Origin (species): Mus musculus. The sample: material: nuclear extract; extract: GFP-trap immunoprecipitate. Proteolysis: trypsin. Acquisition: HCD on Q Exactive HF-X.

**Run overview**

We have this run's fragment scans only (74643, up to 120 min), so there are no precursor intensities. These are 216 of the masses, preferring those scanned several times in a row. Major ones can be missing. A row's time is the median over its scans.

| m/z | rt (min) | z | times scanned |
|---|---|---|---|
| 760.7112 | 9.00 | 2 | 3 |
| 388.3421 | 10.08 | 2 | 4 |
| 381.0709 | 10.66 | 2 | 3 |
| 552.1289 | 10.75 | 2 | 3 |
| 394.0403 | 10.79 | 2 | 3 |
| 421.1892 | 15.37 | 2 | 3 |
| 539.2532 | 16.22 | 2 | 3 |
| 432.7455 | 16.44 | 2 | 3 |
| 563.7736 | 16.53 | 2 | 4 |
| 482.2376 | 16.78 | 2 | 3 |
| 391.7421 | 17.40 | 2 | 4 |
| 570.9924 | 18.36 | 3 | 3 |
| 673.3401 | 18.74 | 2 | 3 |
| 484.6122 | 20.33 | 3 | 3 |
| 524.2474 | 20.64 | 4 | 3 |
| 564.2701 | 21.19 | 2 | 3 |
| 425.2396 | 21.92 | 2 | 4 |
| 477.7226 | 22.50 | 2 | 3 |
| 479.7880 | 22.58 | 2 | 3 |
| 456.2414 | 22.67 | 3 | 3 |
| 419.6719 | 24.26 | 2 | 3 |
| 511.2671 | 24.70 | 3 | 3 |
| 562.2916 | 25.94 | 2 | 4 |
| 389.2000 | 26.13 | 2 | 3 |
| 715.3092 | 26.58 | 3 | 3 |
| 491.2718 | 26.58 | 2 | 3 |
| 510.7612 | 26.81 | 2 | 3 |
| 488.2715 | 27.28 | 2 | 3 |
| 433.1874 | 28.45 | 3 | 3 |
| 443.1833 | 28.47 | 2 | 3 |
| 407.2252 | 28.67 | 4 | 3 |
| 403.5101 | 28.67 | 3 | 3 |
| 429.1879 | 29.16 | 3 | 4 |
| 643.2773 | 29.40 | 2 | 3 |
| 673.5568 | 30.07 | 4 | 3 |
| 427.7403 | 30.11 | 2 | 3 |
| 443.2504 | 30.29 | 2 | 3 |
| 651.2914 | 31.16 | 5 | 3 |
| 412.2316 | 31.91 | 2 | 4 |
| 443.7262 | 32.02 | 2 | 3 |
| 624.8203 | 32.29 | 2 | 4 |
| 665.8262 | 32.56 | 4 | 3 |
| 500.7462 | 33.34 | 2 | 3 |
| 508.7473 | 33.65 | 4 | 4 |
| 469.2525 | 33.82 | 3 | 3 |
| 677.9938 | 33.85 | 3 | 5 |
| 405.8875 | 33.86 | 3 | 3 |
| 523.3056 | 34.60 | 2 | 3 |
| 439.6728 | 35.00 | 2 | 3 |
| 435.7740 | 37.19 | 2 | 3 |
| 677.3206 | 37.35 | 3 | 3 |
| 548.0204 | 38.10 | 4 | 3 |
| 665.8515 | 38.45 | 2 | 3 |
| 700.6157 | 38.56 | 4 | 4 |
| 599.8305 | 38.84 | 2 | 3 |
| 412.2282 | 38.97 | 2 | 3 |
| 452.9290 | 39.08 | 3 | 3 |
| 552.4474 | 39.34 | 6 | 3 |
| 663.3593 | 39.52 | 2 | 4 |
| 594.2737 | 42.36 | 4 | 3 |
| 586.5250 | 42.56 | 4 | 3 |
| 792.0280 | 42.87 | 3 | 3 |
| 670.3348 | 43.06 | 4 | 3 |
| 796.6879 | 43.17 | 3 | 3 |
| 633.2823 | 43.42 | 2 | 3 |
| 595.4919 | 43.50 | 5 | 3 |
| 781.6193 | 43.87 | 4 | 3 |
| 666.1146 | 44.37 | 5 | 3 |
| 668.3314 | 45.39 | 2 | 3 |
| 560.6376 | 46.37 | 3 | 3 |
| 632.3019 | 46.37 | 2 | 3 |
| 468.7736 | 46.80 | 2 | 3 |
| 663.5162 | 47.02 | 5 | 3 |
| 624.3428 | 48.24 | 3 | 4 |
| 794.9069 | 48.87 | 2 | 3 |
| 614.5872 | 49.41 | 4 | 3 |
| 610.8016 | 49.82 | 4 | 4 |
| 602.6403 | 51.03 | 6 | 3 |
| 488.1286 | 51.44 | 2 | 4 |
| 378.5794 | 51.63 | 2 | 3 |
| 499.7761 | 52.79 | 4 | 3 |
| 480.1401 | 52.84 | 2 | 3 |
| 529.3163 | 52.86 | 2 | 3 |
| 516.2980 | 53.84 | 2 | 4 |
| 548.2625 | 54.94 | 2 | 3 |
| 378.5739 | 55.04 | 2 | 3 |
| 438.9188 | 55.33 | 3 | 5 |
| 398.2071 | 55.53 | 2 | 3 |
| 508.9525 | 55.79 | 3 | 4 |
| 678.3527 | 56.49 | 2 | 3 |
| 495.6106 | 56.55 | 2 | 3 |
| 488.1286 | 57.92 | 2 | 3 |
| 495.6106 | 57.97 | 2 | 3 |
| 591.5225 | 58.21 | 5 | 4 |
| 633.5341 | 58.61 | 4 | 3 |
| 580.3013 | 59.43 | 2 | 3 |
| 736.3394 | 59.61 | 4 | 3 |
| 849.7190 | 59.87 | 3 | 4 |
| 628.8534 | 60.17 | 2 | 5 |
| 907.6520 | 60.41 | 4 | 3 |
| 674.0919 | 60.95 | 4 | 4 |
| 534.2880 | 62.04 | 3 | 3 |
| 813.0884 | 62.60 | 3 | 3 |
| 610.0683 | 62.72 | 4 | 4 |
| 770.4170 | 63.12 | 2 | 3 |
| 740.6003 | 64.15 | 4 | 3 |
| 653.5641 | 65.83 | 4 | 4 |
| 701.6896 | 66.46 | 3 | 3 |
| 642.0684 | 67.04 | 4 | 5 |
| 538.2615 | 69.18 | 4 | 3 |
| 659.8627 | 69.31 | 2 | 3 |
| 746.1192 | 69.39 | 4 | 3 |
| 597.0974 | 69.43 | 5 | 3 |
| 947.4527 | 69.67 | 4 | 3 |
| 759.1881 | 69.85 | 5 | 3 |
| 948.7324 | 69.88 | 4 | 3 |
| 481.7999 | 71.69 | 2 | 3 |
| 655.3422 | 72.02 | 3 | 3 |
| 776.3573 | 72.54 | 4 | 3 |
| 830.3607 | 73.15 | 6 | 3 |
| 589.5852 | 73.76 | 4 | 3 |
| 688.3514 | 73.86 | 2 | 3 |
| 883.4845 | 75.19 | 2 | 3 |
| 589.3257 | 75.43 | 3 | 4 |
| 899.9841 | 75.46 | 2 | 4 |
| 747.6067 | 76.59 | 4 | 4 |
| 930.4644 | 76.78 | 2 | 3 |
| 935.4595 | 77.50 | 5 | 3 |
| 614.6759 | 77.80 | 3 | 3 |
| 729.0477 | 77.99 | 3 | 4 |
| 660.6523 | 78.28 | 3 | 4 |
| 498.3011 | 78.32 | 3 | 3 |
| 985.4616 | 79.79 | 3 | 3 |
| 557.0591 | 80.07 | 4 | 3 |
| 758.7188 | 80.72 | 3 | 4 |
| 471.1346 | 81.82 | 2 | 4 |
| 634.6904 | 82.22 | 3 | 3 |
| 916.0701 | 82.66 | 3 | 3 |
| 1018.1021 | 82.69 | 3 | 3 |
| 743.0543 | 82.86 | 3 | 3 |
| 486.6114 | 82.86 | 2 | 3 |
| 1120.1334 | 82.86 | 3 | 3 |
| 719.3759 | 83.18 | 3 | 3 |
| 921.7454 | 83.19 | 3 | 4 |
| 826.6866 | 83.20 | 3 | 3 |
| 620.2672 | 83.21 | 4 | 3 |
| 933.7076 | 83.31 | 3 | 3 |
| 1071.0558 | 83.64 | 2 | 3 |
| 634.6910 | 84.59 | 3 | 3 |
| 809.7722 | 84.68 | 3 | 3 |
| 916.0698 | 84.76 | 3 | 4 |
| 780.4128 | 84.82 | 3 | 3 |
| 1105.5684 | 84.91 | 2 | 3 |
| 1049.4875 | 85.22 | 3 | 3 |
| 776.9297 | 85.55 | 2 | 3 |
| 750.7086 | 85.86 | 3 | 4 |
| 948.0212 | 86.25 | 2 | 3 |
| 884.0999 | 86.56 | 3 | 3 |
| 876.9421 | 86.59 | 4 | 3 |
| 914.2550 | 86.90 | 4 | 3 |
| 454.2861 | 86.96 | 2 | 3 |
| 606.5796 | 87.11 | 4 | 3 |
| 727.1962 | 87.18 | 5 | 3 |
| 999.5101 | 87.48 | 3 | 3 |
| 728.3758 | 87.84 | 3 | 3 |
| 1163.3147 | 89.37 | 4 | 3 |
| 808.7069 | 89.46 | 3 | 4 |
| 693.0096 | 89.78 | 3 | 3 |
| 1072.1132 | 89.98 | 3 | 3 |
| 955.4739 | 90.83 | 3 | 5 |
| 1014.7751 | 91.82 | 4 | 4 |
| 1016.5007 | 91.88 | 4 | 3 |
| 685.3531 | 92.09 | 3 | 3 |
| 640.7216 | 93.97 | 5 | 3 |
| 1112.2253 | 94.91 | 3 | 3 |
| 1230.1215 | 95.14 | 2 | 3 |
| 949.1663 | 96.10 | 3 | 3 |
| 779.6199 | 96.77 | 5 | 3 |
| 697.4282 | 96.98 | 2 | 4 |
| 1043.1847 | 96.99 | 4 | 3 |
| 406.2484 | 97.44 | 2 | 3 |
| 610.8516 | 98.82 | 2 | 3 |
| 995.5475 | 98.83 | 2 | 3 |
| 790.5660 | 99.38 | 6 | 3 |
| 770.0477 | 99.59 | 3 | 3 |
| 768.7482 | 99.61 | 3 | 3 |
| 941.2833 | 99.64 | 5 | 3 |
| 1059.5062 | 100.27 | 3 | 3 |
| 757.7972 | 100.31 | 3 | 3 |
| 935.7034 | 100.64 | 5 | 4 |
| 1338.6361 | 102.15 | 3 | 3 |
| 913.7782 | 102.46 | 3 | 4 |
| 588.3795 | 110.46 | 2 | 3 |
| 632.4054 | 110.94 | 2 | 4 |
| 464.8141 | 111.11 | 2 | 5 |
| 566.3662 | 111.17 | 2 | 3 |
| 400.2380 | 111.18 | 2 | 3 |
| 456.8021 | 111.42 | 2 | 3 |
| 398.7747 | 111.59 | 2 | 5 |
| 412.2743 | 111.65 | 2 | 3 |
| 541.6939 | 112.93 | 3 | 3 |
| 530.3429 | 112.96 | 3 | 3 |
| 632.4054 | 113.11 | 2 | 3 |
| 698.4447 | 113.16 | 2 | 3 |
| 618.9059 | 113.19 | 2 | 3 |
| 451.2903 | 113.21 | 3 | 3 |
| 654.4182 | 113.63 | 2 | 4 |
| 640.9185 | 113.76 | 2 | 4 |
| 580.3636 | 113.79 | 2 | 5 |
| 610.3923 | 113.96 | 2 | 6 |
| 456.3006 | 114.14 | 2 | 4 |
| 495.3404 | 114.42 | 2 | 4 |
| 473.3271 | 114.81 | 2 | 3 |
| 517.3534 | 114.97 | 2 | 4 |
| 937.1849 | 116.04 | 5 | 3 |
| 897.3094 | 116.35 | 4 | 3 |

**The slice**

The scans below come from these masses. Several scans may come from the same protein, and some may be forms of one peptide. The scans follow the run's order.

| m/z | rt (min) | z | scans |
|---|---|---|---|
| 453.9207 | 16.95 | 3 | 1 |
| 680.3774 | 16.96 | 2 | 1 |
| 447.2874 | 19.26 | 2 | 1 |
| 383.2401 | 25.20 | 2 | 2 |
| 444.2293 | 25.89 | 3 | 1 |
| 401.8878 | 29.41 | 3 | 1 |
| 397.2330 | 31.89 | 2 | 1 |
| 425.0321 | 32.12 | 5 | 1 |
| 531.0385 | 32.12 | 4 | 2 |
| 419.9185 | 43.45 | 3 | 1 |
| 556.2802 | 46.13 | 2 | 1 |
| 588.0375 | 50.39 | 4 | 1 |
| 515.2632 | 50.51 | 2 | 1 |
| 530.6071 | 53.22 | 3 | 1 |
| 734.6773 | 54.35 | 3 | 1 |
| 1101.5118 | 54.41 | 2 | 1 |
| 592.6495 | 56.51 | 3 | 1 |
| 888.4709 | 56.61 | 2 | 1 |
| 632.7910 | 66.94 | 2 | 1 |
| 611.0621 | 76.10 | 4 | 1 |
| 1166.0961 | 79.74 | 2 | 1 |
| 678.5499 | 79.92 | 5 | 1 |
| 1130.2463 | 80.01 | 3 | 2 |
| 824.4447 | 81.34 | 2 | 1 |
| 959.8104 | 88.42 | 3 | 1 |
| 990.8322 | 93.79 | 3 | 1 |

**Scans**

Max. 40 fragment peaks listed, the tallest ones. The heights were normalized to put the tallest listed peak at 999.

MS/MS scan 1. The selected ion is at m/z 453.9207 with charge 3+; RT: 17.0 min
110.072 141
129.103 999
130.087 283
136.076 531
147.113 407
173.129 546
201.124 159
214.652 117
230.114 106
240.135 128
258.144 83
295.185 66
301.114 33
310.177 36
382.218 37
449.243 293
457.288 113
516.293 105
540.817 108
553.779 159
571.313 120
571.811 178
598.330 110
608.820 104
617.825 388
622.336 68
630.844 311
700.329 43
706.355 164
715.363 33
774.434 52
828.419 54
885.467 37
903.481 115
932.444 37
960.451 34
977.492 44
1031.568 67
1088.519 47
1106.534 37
Call: VTQKEELEKQK
Est. probability: 0.99
From: Transcription factor MafG (Mafg, O54790)
Ion assignments: 147.11 y1; 774.43 y6; 903.48 y7; 1031.57 y8; 516.29 y8(2+); 630.84 y10(2+); 201.12 b2; 715.36 b6; 129.10 y1-H2O; 130.09 y1-NH3; 258.14 y2-NH3; 885.47 y7-H2O; 571.31 y9-H2O(2+); 571.81 y9-NH3(2+); 622.34 y10-NH3(2+); 173.13 a2; 230.11 int TQ

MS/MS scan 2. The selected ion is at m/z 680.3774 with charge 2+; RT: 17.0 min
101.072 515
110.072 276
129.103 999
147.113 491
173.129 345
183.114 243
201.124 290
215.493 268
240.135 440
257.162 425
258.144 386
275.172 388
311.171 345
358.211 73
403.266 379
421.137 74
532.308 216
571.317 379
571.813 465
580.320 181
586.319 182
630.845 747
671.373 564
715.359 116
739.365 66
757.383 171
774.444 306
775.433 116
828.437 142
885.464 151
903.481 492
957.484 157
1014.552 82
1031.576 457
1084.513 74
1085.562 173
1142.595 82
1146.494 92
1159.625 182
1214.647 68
Same neutral mass as scan 1, at another charge and at about the same time. Recurring here: scan 1's b2, b6, y1, y6, y7, y8 and y10(2+).
Call: VTQKEELEKQK
Est. probability: 0.99
From: Transcription factor MafG (Mafg, O54790)
Ion assignments: 147.11 y1; 275.17 y2; 403.27 y3; 532.31 y4; 774.44 y6; 903.48 y7; 1031.58 y8; 1159.63 y9; 580.32 y9(2+); 630.85 y10(2+); 201.12 b2; 586.32 b5; 715.36 b6; 828.44 b7; 957.48 b8; 129.10 y1-H2O; 257.16 y2-H2O; 258.14 y2-NH3; 885.46 y7-H2O; 1014.55 y8-NH3; 1142.60 y9-NH3; 571.32 y9-H2O(2+); 571.81 y9-NH3(2+); 183.11 b2-H2O; 311.17 b3-H2O; 173.13 a2; 671.37 prec-H2O(2+); 358.21 int TQK; 101.07 imm Q

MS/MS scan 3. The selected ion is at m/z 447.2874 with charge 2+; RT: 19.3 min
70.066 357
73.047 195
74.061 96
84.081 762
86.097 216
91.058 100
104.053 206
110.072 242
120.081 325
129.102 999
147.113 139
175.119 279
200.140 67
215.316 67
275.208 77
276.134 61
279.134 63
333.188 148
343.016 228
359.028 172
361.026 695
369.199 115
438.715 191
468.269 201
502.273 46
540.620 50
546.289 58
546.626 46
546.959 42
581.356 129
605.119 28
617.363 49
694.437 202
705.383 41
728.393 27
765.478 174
Call: KALIVGHR
Est. probability: 0.99
From: Large ribosomal subunit protein uL14m (Mrpl14, Q9D1I6)
Ion assignments: 175.12 y1; 369.20 y3; 468.27 y4; 581.36 y5; 694.44 y6; 765.48 y7; 200.14 b2; 84.08 imm K-NH3; 86.10 imm L/I; 110.07 imm H

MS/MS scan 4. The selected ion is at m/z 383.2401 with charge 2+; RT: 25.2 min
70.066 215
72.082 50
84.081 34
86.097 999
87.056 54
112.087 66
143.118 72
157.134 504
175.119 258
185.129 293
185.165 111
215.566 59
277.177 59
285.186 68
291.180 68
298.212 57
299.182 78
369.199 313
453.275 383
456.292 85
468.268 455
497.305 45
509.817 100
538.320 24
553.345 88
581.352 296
Compared with scan 3, this peptide measures about 128.09 Da lighter. Shared peaks include that scan's y1, y3, y4 and y5.
Call: ALIVGHR
Est. probability: 0.90
From: Large ribosomal subunit protein uL14m (Mrpl14, Q9D1I6)
Ion assignments: 175.12 y1; 369.20 y3; 468.27 y4; 581.35 y5; 291.18 y5(2+); 185.13 b2; 298.21 b3; 157.13 a2; 72.08 imm V; 86.10 imm L/I; 112.09 imm R-NH3

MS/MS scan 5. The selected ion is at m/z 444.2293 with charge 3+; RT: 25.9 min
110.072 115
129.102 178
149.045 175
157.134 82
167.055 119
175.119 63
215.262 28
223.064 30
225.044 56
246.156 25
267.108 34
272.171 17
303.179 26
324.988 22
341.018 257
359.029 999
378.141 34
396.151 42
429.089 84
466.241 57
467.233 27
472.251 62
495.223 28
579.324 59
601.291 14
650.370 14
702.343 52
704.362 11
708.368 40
Call: HEEVKELYQR
Est. probability: 0.99
From: Ubiquitin carboxyl-terminal hydrolase 48 (Usp48, Q3V0C5)
Ion assignments: 175.12 y1; 303.18 y2; 466.24 y3; 579.32 y4; 708.37 y5; 267.11 b2; 396.15 b3; 495.22 b4; 378.14 b3-H2O; 110.07 imm H

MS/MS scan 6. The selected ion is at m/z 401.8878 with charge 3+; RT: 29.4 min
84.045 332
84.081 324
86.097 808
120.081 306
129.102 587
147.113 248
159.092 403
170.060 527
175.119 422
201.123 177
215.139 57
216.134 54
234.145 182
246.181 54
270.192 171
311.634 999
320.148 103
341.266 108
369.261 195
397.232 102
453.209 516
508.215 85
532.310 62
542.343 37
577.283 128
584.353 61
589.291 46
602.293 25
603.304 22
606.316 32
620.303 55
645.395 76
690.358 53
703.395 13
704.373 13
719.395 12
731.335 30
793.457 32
Call: RLVSQEAWSK
Est. probability: 0.99
From: Ubiquitin carboxyl-terminal hydrolase 48 (Usp48, Q3V0C5)
Ion assignments: 147.11 y1; 234.15 y2; 620.30 y5; 270.19 b2; 369.26 b3; 584.35 b5; 129.10 y1-H2O; 216.13 y2-H2O; 602.29 y5-H2O; 731.34 y6-NH3; 341.27 a3; 84.05 imm E-H2O; 84.08 imm K-NH3; 86.10 imm L/I; 159.09 imm W

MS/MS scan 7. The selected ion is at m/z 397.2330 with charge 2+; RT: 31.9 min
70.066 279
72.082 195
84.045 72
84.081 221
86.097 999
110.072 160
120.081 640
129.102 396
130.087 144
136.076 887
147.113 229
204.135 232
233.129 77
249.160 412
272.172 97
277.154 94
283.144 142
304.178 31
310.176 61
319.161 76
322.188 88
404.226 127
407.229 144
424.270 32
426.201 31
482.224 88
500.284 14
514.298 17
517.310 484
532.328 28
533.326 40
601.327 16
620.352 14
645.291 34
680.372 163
Call: no peptide assigned

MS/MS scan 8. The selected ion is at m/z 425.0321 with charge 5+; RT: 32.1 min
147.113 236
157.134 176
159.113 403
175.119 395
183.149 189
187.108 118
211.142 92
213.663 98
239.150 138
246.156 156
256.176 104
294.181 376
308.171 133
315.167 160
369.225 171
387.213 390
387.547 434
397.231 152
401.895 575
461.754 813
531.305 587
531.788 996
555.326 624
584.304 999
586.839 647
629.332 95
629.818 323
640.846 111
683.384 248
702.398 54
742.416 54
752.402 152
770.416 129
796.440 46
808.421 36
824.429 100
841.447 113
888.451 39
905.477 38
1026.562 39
Call: VRVVDNSALGSTPYHRPPR
Est. probability: 0.90
From: Large ribosomal subunit protein uL14m (Mrpl14, Q9D1I6)
Ion assignments: 175.12 y1; 369.23 y3; 461.75 y7(2+); 308.17 y7(3+); 584.30 y10(2+); 640.85 y11(2+); 256.18 b2; 683.38 b6; 770.42 b7; 841.45 b8; 808.42 y6-NH3; 905.48 y7-NH3; 239.15 b2-NH3; 752.40 b7-H2O; 824.43 b8-NH3; 742.42 a7

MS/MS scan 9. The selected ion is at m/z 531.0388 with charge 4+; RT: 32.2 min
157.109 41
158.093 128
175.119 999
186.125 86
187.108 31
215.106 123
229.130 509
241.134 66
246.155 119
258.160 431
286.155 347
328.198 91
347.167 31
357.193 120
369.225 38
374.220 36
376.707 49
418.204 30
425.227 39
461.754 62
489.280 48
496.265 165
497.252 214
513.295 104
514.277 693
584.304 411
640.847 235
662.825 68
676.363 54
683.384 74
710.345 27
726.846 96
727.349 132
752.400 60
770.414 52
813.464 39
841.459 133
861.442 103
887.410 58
The same neutral mass as scan 8, in a different charge state and at about the same time. Shared peaks include that scan's b6, b7, b8, y1, y3, y7(2+), y10(2+) and y11(2+).
Call: VRVVDNSALGSTPYHRPPR
Est. probability: 0.90
From: Large ribosomal subunit protein uL14m (Mrpl14, Q9D1I6)
Ion assignments: 175.12 y1; 369.23 y3; 461.75 y7(2+); 584.30 y10(2+); 640.85 y11(2+); 676.36 y12(2+); 683.38 b6; 770.41 b7; 841.46 b8; 157.11 y1-H2O; 158.09 y1-NH3; 752.40 b7-H2O; 376.71 b7-H2O(2+)

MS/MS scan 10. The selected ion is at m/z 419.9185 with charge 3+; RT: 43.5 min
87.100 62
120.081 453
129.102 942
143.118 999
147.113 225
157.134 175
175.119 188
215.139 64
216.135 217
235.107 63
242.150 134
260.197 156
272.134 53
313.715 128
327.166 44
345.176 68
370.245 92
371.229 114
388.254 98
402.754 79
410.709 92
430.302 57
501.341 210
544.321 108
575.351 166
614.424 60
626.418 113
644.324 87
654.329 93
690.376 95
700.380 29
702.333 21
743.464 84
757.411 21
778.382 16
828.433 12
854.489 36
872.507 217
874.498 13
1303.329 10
Call: GLSKEEIIQLK
Est. probability: 0.99
From: Transcription factor MafG (Mafg, O54790)
Ion assignments: 147.11 y1; 260.20 y2; 388.25 y3; 501.34 y4; 614.42 y5; 743.46 y6; 872.51 y7; 544.32 y9(2+); 644.32 b6; 757.41 b7; 129.10 y1-H2O; 370.25 y3-H2O; 371.23 y3-NH3; 854.49 y7-H2O; 143.12 a2; 216.14 int SK; 242.15 int IQ; 327.17 int SKE-H2O; 345.18 int SKE

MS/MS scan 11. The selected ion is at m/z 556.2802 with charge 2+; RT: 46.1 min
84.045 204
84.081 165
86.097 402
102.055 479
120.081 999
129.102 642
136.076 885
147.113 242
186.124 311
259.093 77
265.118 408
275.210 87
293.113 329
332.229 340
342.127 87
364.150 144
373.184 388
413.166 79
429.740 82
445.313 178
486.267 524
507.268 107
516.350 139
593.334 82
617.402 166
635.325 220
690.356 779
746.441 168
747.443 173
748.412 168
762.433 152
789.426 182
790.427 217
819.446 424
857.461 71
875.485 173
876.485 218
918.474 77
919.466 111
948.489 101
Call: YEALQNFAR
Est. probability: 0.99
From: Transcription factor MafG (Mafg, O54790)
Ion assignments: 507.27 y4; 635.33 y5; 748.41 y6; 819.45 y7; 948.49 y8; 293.11 b2; 364.15 b3; 265.12 a2; 84.05 imm E-H2O; 86.10 imm L/I; 102.06 imm E; 120.08 imm F; 136.08 imm Y
Probably mixed in: RTDIFGVEETAIGKK [z=3] - 147.11 y1; 275.21 y2; 332.23 y3; 373.18 b3; 445.31 y4; 486.27 b4; 516.35 y5; 617.40 y6; 690.36 b6; 746.44 y7; 789.43 b7; 875.49 y8

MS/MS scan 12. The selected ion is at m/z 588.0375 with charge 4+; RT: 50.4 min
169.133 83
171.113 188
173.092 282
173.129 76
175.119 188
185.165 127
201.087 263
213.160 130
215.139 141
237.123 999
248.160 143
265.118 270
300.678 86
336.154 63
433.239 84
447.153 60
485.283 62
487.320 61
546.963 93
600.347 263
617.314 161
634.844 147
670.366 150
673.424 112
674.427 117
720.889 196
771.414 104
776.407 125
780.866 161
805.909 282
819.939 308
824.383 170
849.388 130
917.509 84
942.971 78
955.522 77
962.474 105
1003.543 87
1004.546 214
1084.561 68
Call: TYAEMDPTTAALEKEHEAITK
Est. probability: 0.99
From: Histone acetyltransferase KAT8 (Kat8, Q9D1P2)
Ion assignments: 248.16 y2; 955.52 y8; 1084.56 y9; 634.84 y11(2+); 670.37 y12(2+); 720.89 y13(2+); 771.41 y14(2+); 819.94 y15(2+); 546.96 y15(3+); 942.97 y17(2+); 265.12 b2; 336.15 b3; 237.12 a2; 173.09 int TA; 201.09 int AE; 215.14 int IT; 447.15 int AEMD

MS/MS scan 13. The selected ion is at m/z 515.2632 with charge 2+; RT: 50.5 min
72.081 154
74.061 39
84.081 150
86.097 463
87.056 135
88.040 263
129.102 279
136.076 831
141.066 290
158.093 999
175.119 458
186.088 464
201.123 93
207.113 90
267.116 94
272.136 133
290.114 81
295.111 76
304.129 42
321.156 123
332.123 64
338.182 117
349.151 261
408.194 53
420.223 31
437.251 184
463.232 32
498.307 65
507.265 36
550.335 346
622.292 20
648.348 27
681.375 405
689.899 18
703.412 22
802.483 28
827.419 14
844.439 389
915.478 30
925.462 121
Call: NAYMLVYR
Est. probability: 0.99
From: Ubiquitin carboxyl-terminal hydrolase 48 (Usp48, Q3V0C5)
Ion assignments: 175.12 y1; 338.18 y2; 437.25 y3; 550.34 y4; 681.38 y5; 844.44 y6; 915.48 y7; 186.09 b2; 349.15 b3; 420.22 y3-NH3; 827.42 y6-NH3; 332.12 b3-NH3; 87.06 a1; 158.09 a2; 321.16 a3; 267.12 int YM-CO; 295.11 int YM; 408.19 int YML; 507.27 int YMLV; 72.08 imm V; 86.10 imm L/I; 136.08 imm Y

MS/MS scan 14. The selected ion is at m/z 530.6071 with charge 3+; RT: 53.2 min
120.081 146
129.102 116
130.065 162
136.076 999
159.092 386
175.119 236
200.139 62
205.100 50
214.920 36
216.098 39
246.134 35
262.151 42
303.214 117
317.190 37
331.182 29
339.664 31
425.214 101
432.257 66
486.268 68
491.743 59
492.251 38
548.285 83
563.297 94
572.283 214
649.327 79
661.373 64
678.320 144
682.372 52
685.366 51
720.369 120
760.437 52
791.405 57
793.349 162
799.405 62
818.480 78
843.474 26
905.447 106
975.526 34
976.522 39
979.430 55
Call: RISEYAANIFYSR
Est. probability: 0.99
From: Ubiquitin carboxyl-terminal hydrolase 48 (Usp48, Q3V0C5)
Ion assignments: 175.12 y1; 262.15 y2; 425.21 y3; 572.28 y4; 685.37 y5; 799.41 y6; 486.27 b4; 649.33 b5; 720.37 b6; 791.41 b7; 905.45 b8; 120.08 imm F; 136.08 imm Y

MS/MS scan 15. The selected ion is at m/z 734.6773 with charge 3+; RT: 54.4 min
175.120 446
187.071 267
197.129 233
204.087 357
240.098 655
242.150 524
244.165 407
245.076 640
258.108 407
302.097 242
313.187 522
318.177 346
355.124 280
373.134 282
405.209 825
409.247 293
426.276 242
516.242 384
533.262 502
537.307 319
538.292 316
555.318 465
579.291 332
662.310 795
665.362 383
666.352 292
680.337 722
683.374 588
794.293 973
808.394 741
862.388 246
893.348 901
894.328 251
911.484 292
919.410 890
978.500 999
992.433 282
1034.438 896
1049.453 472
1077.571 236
Call: QLALEQLDEQDGEAEQSNGK
Est. probability: 0.99
From: Ubiquitin carboxyl-terminal hydrolase 48 (Usp48, Q3V0C5)
Ion assignments: 318.18 y3; 405.21 y4; 533.26 y5; 662.31 y6; 862.39 y8; 919.41 y9; 1034.44 y10; 242.15 b2; 313.19 b3; 426.28 b4; 555.32 b5; 683.37 b6; 911.48 b8; 516.24 y5-NH3; 409.25 b4-NH3; 537.31 b5-H2O; 538.29 b5-NH3; 665.36 b6-H2O; 666.35 b6-NH3; 187.07 int GE; 240.10 int EQ-H2O; 245.08 int DE; 258.11 int EQ; 302.10 int DGE; 355.12 int DEQ-H2O; 373.13 int DEQ

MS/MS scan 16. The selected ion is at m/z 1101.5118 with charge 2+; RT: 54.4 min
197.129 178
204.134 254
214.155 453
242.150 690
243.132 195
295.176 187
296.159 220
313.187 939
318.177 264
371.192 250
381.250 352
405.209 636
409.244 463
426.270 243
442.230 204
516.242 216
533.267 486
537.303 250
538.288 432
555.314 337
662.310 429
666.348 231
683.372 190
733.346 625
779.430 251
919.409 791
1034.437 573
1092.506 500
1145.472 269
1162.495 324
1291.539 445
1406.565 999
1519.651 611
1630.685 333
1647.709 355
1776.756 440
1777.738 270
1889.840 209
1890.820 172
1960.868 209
Same neutral mass as scan 15, in a different charge state and at about the same time. Recurring here: scan 15's b5, b6, y3, y4, y5, y6, y9 and y10.
Call: QLALEQLDEQDGEAEQSNGK
Est. probability: 0.99
From: Ubiquitin carboxyl-terminal hydrolase 48 (Usp48, Q3V0C5)
Ion assignments: 204.13 y2; 318.18 y3; 405.21 y4; 533.27 y5; 662.31 y6; 733.35 y7; 919.41 y9; 1034.44 y10; 1162.50 y11; 1291.54 y12; 1406.57 y13; 1519.65 y14; 1647.71 y15; 1776.76 y16; 1889.84 y17; 1960.87 y18; 242.15 b2; 313.19 b3; 426.27 b4; 555.31 b5; 683.37 b6; 516.24 y5-NH3; 1145.47 y11-NH3; 1630.69 y15-NH3; 295.18 b3-H2O; 296.16 b3-NH3; 409.24 b4-NH3; 537.30 b5-H2O; 538.29 b5-NH3; 666.35 b6-NH3; 779.43 b7-NH3; 214.16 a2; 1092.51 prec-H2O(2+); 243.13 int LE; 371.19 int LEQ; 442.23 int ALEQ

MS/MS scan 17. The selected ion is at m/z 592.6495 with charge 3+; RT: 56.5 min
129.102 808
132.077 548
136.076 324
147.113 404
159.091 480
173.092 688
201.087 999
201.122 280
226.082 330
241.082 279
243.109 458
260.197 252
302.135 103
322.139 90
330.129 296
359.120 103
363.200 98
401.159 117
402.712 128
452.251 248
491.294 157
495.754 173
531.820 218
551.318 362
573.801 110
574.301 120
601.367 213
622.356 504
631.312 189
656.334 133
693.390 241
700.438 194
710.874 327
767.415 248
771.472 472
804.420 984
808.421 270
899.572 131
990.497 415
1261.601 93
Call: NQLNEDYKAVNNLLK
Est. probability: 0.99
From: Ubiquitin carboxyl-terminal hydrolase 48 (Usp48, Q3V0C5)
Ion assignments: 147.11 y1; 260.20 y2; 601.37 y5; 700.44 y6; 771.47 y7; 899.57 y8; 531.82 y9(2+); 710.87 y12(2+); 767.42 y13(2+); 243.11 b2; 129.10 y1-H2O; 226.08 b2-NH3; 359.12 int NED; 363.20 int YKA; 136.08 imm Y

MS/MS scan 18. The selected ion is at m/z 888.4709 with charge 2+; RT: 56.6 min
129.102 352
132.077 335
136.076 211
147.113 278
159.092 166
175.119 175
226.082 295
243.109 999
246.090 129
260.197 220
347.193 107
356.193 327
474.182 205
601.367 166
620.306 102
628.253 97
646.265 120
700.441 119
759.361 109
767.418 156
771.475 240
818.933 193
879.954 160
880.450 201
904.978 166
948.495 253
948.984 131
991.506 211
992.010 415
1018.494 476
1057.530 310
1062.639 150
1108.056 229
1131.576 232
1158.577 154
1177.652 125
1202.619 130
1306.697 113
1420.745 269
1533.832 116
The same neutral mass as scan 17, in a different charge state and at about the same time. The peaks in common include that scan's b2, y1, y2, y5, y6, y7 and y13(2+).
Call: NQLNEDYKAVNNLLK
Est. probability: 0.99
From: Ubiquitin carboxyl-terminal hydrolase 48 (Usp48, Q3V0C5)
Ion assignments: 147.11 y1; 260.20 y2; 601.37 y5; 700.44 y6; 771.48 y7; 1062.64 y9; 1177.65 y10; 1306.70 y11; 1420.75 y12; 1533.83 y13; 767.42 y13(2+); 243.11 b2; 356.19 b3; 129.10 y1-H2O; 226.08 b2-NH3; 879.95 prec-NH3(2+); 136.08 imm Y; 880.45 prec-NH3(2+) iso1

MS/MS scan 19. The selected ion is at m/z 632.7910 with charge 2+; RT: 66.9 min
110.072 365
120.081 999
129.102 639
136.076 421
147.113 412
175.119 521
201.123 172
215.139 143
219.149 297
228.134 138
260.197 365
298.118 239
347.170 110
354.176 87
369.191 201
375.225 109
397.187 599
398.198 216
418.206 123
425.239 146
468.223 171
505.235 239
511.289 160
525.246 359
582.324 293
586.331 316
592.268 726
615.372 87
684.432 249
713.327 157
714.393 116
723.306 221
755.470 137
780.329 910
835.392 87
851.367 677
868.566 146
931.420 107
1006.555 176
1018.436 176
Call: unknown

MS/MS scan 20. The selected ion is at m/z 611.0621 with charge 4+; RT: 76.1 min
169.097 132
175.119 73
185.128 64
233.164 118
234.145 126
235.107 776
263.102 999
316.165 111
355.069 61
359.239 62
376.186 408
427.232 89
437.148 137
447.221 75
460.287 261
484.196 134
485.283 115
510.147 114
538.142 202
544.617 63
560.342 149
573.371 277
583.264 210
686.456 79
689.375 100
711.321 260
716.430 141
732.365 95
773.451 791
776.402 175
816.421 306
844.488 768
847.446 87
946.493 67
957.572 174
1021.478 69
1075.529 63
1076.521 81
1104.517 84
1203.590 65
Call: NHTMVQVPAFLQELVDRDNSK
Est. probability: 0.99
From: Ubiquitin carboxyl-terminal hydrolase 48 (Usp48, Q3V0C5)
Ion assignments: 234.15 y2; 946.49 y8; 316.17 y8(3+); 1075.53 y9; 1203.59 y10; 732.37 y12(2+); 816.42 y14(2+); 544.62 y14(3+); 776.40 y20(3+); 484.20 b4; 583.26 b5; 711.32 b6
Probably mixed in: DFLAGGVAAAISK [z=2] - 263.10 b2; 376.19 b3; 447.22 b4; 560.34 y6; 716.43 y8; 773.45 y9; 844.49 y10; 957.57 y11

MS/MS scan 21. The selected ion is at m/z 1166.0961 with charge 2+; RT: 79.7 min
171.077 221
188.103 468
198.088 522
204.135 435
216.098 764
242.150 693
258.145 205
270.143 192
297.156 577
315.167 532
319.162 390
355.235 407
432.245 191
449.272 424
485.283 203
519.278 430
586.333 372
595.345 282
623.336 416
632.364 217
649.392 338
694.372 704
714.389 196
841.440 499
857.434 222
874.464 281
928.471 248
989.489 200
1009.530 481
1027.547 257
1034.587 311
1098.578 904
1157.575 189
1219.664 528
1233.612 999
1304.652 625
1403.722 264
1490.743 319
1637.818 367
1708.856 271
Call: IQIMHAFSVAPFDQNLSIDGK
Est. probability: 0.99
From: Ubiquitin carboxyl-terminal hydrolase 48 (Usp48, Q3V0C5)
Ion assignments: 204.14 y2; 319.16 y3; 432.25 y4; 519.28 y5; 632.36 y6; 874.46 y8; 989.49 y9; 1233.61 y11; 1304.65 y12; 1403.72 y13; 1490.74 y14; 1637.82 y15; 1708.86 y16; 242.15 b2; 355.24 b3; 623.34 b5; 694.37 b6; 841.44 b7; 928.47 b8; 1027.55 b9; 1098.58 b10; 857.43 y8-NH3; 1009.53 b9-H2O; 1157.58 prec-NH3(2+); 258.15 int SVA; 297.16 int NLS-H2O; 315.17 int NLS

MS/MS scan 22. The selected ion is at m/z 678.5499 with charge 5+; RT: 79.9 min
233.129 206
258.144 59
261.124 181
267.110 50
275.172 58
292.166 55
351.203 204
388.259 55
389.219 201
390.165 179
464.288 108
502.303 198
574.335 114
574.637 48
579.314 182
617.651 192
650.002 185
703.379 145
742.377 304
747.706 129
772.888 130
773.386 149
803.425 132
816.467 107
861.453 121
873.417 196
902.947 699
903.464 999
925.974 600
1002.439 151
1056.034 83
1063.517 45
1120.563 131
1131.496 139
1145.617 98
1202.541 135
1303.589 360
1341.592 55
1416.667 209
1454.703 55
Call: HEEVKELYQRLPAGAEPYEFVSLEWLQK
Est. probability: 0.90
From: Ubiquitin carboxyl-terminal hydrolase 48 (Usp48, Q3V0C5)
Ion assignments: 275.17 y2; 388.26 y3; 574.34 y4; 703.38 y5; 816.47 y6; 267.11 b2; 861.45 b15(2+); 574.64 b15(3+); 925.97 b16(2+); 617.65 b16(3+); 650.00 b17(3+); 1056.03 b18(2+); 1120.56 b19(2+); 258.14 y2-NH3; 390.17 int EPY
Probably mixed in: NLPYKITAEEMYDIFGK [z=3] - 351.20 y3; 464.29 y4; 579.31 y5; 742.38 y6; 873.42 y7; 1131.50 y9; 1202.54 y10; 1303.59 y11; 1416.67 y12

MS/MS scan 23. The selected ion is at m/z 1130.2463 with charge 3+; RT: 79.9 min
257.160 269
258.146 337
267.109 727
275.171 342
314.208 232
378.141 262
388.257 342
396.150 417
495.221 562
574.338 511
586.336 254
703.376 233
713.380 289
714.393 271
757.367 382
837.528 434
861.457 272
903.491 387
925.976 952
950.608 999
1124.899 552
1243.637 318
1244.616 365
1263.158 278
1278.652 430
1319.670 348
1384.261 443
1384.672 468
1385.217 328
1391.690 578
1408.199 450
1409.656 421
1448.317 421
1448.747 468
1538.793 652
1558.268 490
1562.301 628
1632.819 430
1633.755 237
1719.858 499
The same neutral mass as scan 22, in a different charge state and at about the same time. Recurring here: scan 22's b2, b15(2+), b16(2+), y2, y3, y4 and y5.
Call: HEEVKELYQRLPAGAEPYEFVSLEWLQK
Est. probability: 0.90
From: Ubiquitin carboxyl-terminal hydrolase 48 (Usp48, Q3V0C5)
Ion assignments: 275.17 y2; 388.26 y3; 574.34 y4; 703.38 y5; 903.49 y7; 1278.65 y10; 1538.79 y12; 267.11 b2; 396.15 b3; 495.22 b4; 713.38 b11(2+); 861.46 b15(2+); 925.98 b16(2+); 1243.64 b21(2+); 1408.20 b24(2+); 257.16 y2-H2O; 258.15 y2-NH3; 378.14 b3-H2O

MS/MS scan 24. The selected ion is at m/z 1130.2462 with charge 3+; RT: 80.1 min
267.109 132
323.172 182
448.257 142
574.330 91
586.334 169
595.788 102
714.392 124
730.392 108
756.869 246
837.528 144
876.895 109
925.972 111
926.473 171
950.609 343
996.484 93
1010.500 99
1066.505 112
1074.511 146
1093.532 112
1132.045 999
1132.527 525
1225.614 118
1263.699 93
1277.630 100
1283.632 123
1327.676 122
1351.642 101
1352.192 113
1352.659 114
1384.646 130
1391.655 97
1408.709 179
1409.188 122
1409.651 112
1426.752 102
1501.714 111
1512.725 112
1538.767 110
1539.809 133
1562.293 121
Same precursor as scan 23 and at about the same time. Recurring here: that scan's b2, b16(2+), y4 and y12.
Call: HEEVKELYQRLPAGAEPYEFVSLEWLQK
Est. probability: 0.60
From: Ubiquitin carboxyl-terminal hydrolase 48 (Usp48, Q3V0C5), if the peptide is right
Ion assignments: 574.33 y4; 1538.77 y12; 267.11 b2; 925.97 b16(2+); 1010.50 b8-H2O; 1408.71 b11-NH3; 926.47 b16(2+) iso1

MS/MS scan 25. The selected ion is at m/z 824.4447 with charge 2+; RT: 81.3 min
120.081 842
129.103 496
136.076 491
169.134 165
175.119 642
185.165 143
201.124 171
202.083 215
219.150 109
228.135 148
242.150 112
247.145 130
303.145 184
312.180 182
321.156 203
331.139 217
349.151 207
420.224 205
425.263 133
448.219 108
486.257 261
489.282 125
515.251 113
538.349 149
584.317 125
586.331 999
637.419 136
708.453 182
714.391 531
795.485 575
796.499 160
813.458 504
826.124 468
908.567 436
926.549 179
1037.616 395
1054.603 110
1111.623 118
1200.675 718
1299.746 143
Call: GGSFVYELSAVLIHR
Est. probability: 0.99
From: Ubiquitin carboxyl-terminal hydrolase 48 (Usp48, Q3V0C5)
Ion assignments: 175.12 y1; 312.18 y2; 425.26 y3; 538.35 y4; 637.42 y5; 708.45 y6; 795.49 y7; 908.57 y8; 1037.62 y9; 1200.68 y10; 1299.75 y11; 202.08 b3; 349.15 b4; 448.22 b5; 331.14 b4-H2O; 321.16 a4; 420.22 a5; 201.12 int LS; 219.15 int FV-CO; 247.15 int FV; 120.08 imm F; 136.08 imm Y

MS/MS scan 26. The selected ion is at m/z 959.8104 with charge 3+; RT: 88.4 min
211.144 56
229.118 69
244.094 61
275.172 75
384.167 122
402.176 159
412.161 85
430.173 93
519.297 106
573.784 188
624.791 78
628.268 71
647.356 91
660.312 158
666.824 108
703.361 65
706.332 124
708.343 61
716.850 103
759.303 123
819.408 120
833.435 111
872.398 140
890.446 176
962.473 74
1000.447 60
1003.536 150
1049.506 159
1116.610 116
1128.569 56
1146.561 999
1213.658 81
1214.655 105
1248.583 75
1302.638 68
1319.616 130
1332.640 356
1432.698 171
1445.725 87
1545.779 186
Call: EGGWPTAAHNNIALIWPSEWQMIQK
Est. probability: 0.99
From: Ubiquitin carboxyl-terminal hydrolase 48 (Usp48, Q3V0C5)
Ion assignments: 275.17 y2; 519.30 y4; 647.36 y5; 833.44 y6; 962.47 y7; 1049.51 y8; 1146.56 y9; 573.78 y9(2+); 1332.64 y10; 666.82 y10(2+); 1445.73 y11; 244.09 b3; 430.17 b4; 628.27 b6; 1248.58 b12; 624.79 b12(2+); 1319.62 b13; 660.31 b13(2+); 1432.70 b14; 716.85 b14(2+); 1545.78 b15; 412.16 b4-H2O; 708.34 b14-NH3(2+); 402.18 a4

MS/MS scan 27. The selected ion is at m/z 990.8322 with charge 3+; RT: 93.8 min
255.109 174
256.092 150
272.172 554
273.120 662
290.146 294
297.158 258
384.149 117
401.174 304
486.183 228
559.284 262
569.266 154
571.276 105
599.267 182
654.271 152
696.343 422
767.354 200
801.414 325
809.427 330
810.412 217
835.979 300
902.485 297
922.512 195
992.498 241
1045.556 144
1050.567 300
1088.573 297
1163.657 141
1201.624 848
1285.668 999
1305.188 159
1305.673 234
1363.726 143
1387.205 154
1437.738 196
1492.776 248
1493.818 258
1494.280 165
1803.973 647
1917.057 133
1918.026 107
Call: NSAQPAPESGDLPTIEEALQIIHSAEPR
Est. probability: 0.99
From: Calmodulin-regulated spectrin-associated protein 3 (Camsap3, Q80VC9)
Ion assignments: 272.17 y2; 559.28 y5; 696.34 y6; 809.43 y7; 922.51 y8; 1050.57 y9; 1163.66 y10; 1363.73 y12; 1492.78 y13; 1803.97 y16; 902.49 y16(2+); 1917.06 y17; 1088.57 y20(2+); 1201.62 y22(2+); 1285.67 y24(2+); 273.12 b3; 401.17 b4; 569.27 b6; 255.11 b3-H2O; 256.09 b3-NH3; 384.15 b4-NH3; 297.16 int AQP; 486.18 int PESGD; 599.27 int PESGDL

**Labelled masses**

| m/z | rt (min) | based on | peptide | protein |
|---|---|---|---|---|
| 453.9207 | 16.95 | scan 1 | VTQKEELEKQK | Mafg |
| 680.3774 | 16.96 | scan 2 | VTQKEELEKQK | Mafg |
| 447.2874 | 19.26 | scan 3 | KALIVGHR | Mrpl14 |
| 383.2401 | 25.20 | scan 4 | ALIVGHR | Mrpl14 |
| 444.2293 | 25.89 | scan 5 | HEEVKELYQR | Usp48 |
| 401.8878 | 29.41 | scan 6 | RLVSQEAWSK | Usp48 |
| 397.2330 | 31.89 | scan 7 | unknown | - |
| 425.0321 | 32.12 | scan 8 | VRVVDNSALGSTPYHRPPR | Mrpl14 |
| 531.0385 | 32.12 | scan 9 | VRVVDNSALGSTPYHRPPR | Mrpl14 |
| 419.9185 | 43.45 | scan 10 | GLSKEEIIQLK | Mafg |
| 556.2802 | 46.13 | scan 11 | YEALQNFAR | Mafg |
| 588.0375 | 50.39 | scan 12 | TYAEMDPTTAALEKEHEAITK | Kat8 |
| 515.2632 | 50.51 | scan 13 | NAYMLVYR | Usp48 |
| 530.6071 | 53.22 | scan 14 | RISEYAANIFYSR | Usp48 |
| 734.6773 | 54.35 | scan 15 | QLALEQLDEQDGEAEQSNGK | Usp48 |
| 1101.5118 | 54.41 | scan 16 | QLALEQLDEQDGEAEQSNGK | Usp48 |
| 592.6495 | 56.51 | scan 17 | NQLNEDYKAVNNLLK | Usp48 |
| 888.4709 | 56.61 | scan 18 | NQLNEDYKAVNNLLK | Usp48 |
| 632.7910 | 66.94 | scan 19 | unknown | - |
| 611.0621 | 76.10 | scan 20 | NHTMVQVPAFLQELVDRDNSK | Usp48 |
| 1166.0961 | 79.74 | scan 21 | IQIMHAFSVAPFDQNLSIDGK | Usp48 |
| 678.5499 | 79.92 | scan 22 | HEEVKELYQRLPAGAEPYEFVSLEWLQK | Usp48 |
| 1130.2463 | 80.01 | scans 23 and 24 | HEEVKELYQRLPAGAEPYEFVSLEWLQK | Usp48 |
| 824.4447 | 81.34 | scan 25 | GGSFVYELSAVLIHR | Usp48 |
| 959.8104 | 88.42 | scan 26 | EGGWPTAAHNNIALIWPSEWQMIQK | Usp48 |
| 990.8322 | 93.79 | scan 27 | NSAQPAPESGDLPTIEEALQIIHSAEPR | Camsap3 |

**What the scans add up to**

- Scans 1, 2, 10 and 11: 3 peptides of Transcription factor MafG (Mafg, O54790). These scans cover residues 43-53, 73-83 and 111-119 of its 162 residues.
- Scans 3, 4, 8 and 9: 3 peptides of Large ribosomal subunit protein uL14m (Mrpl14, Q9D1I6). These scans cover residues 38-56 and 83-90 of its 145 residues.
- Scans 5, 6, 13, 14, 15, 16, 17, 18, 20, 21, 22, 23, 25 and 26: 11 peptides of Ubiquitin carboxyl-terminal hydrolase 48 (Usp48, Q3V0C5). These scans cover residues 331-345, 411-418, 425-445, 468-495, 528-540, 568-582, 602-621, 664-673, 802-826 and 977-997 of its 1052 residues. Scan 24 may belong here too.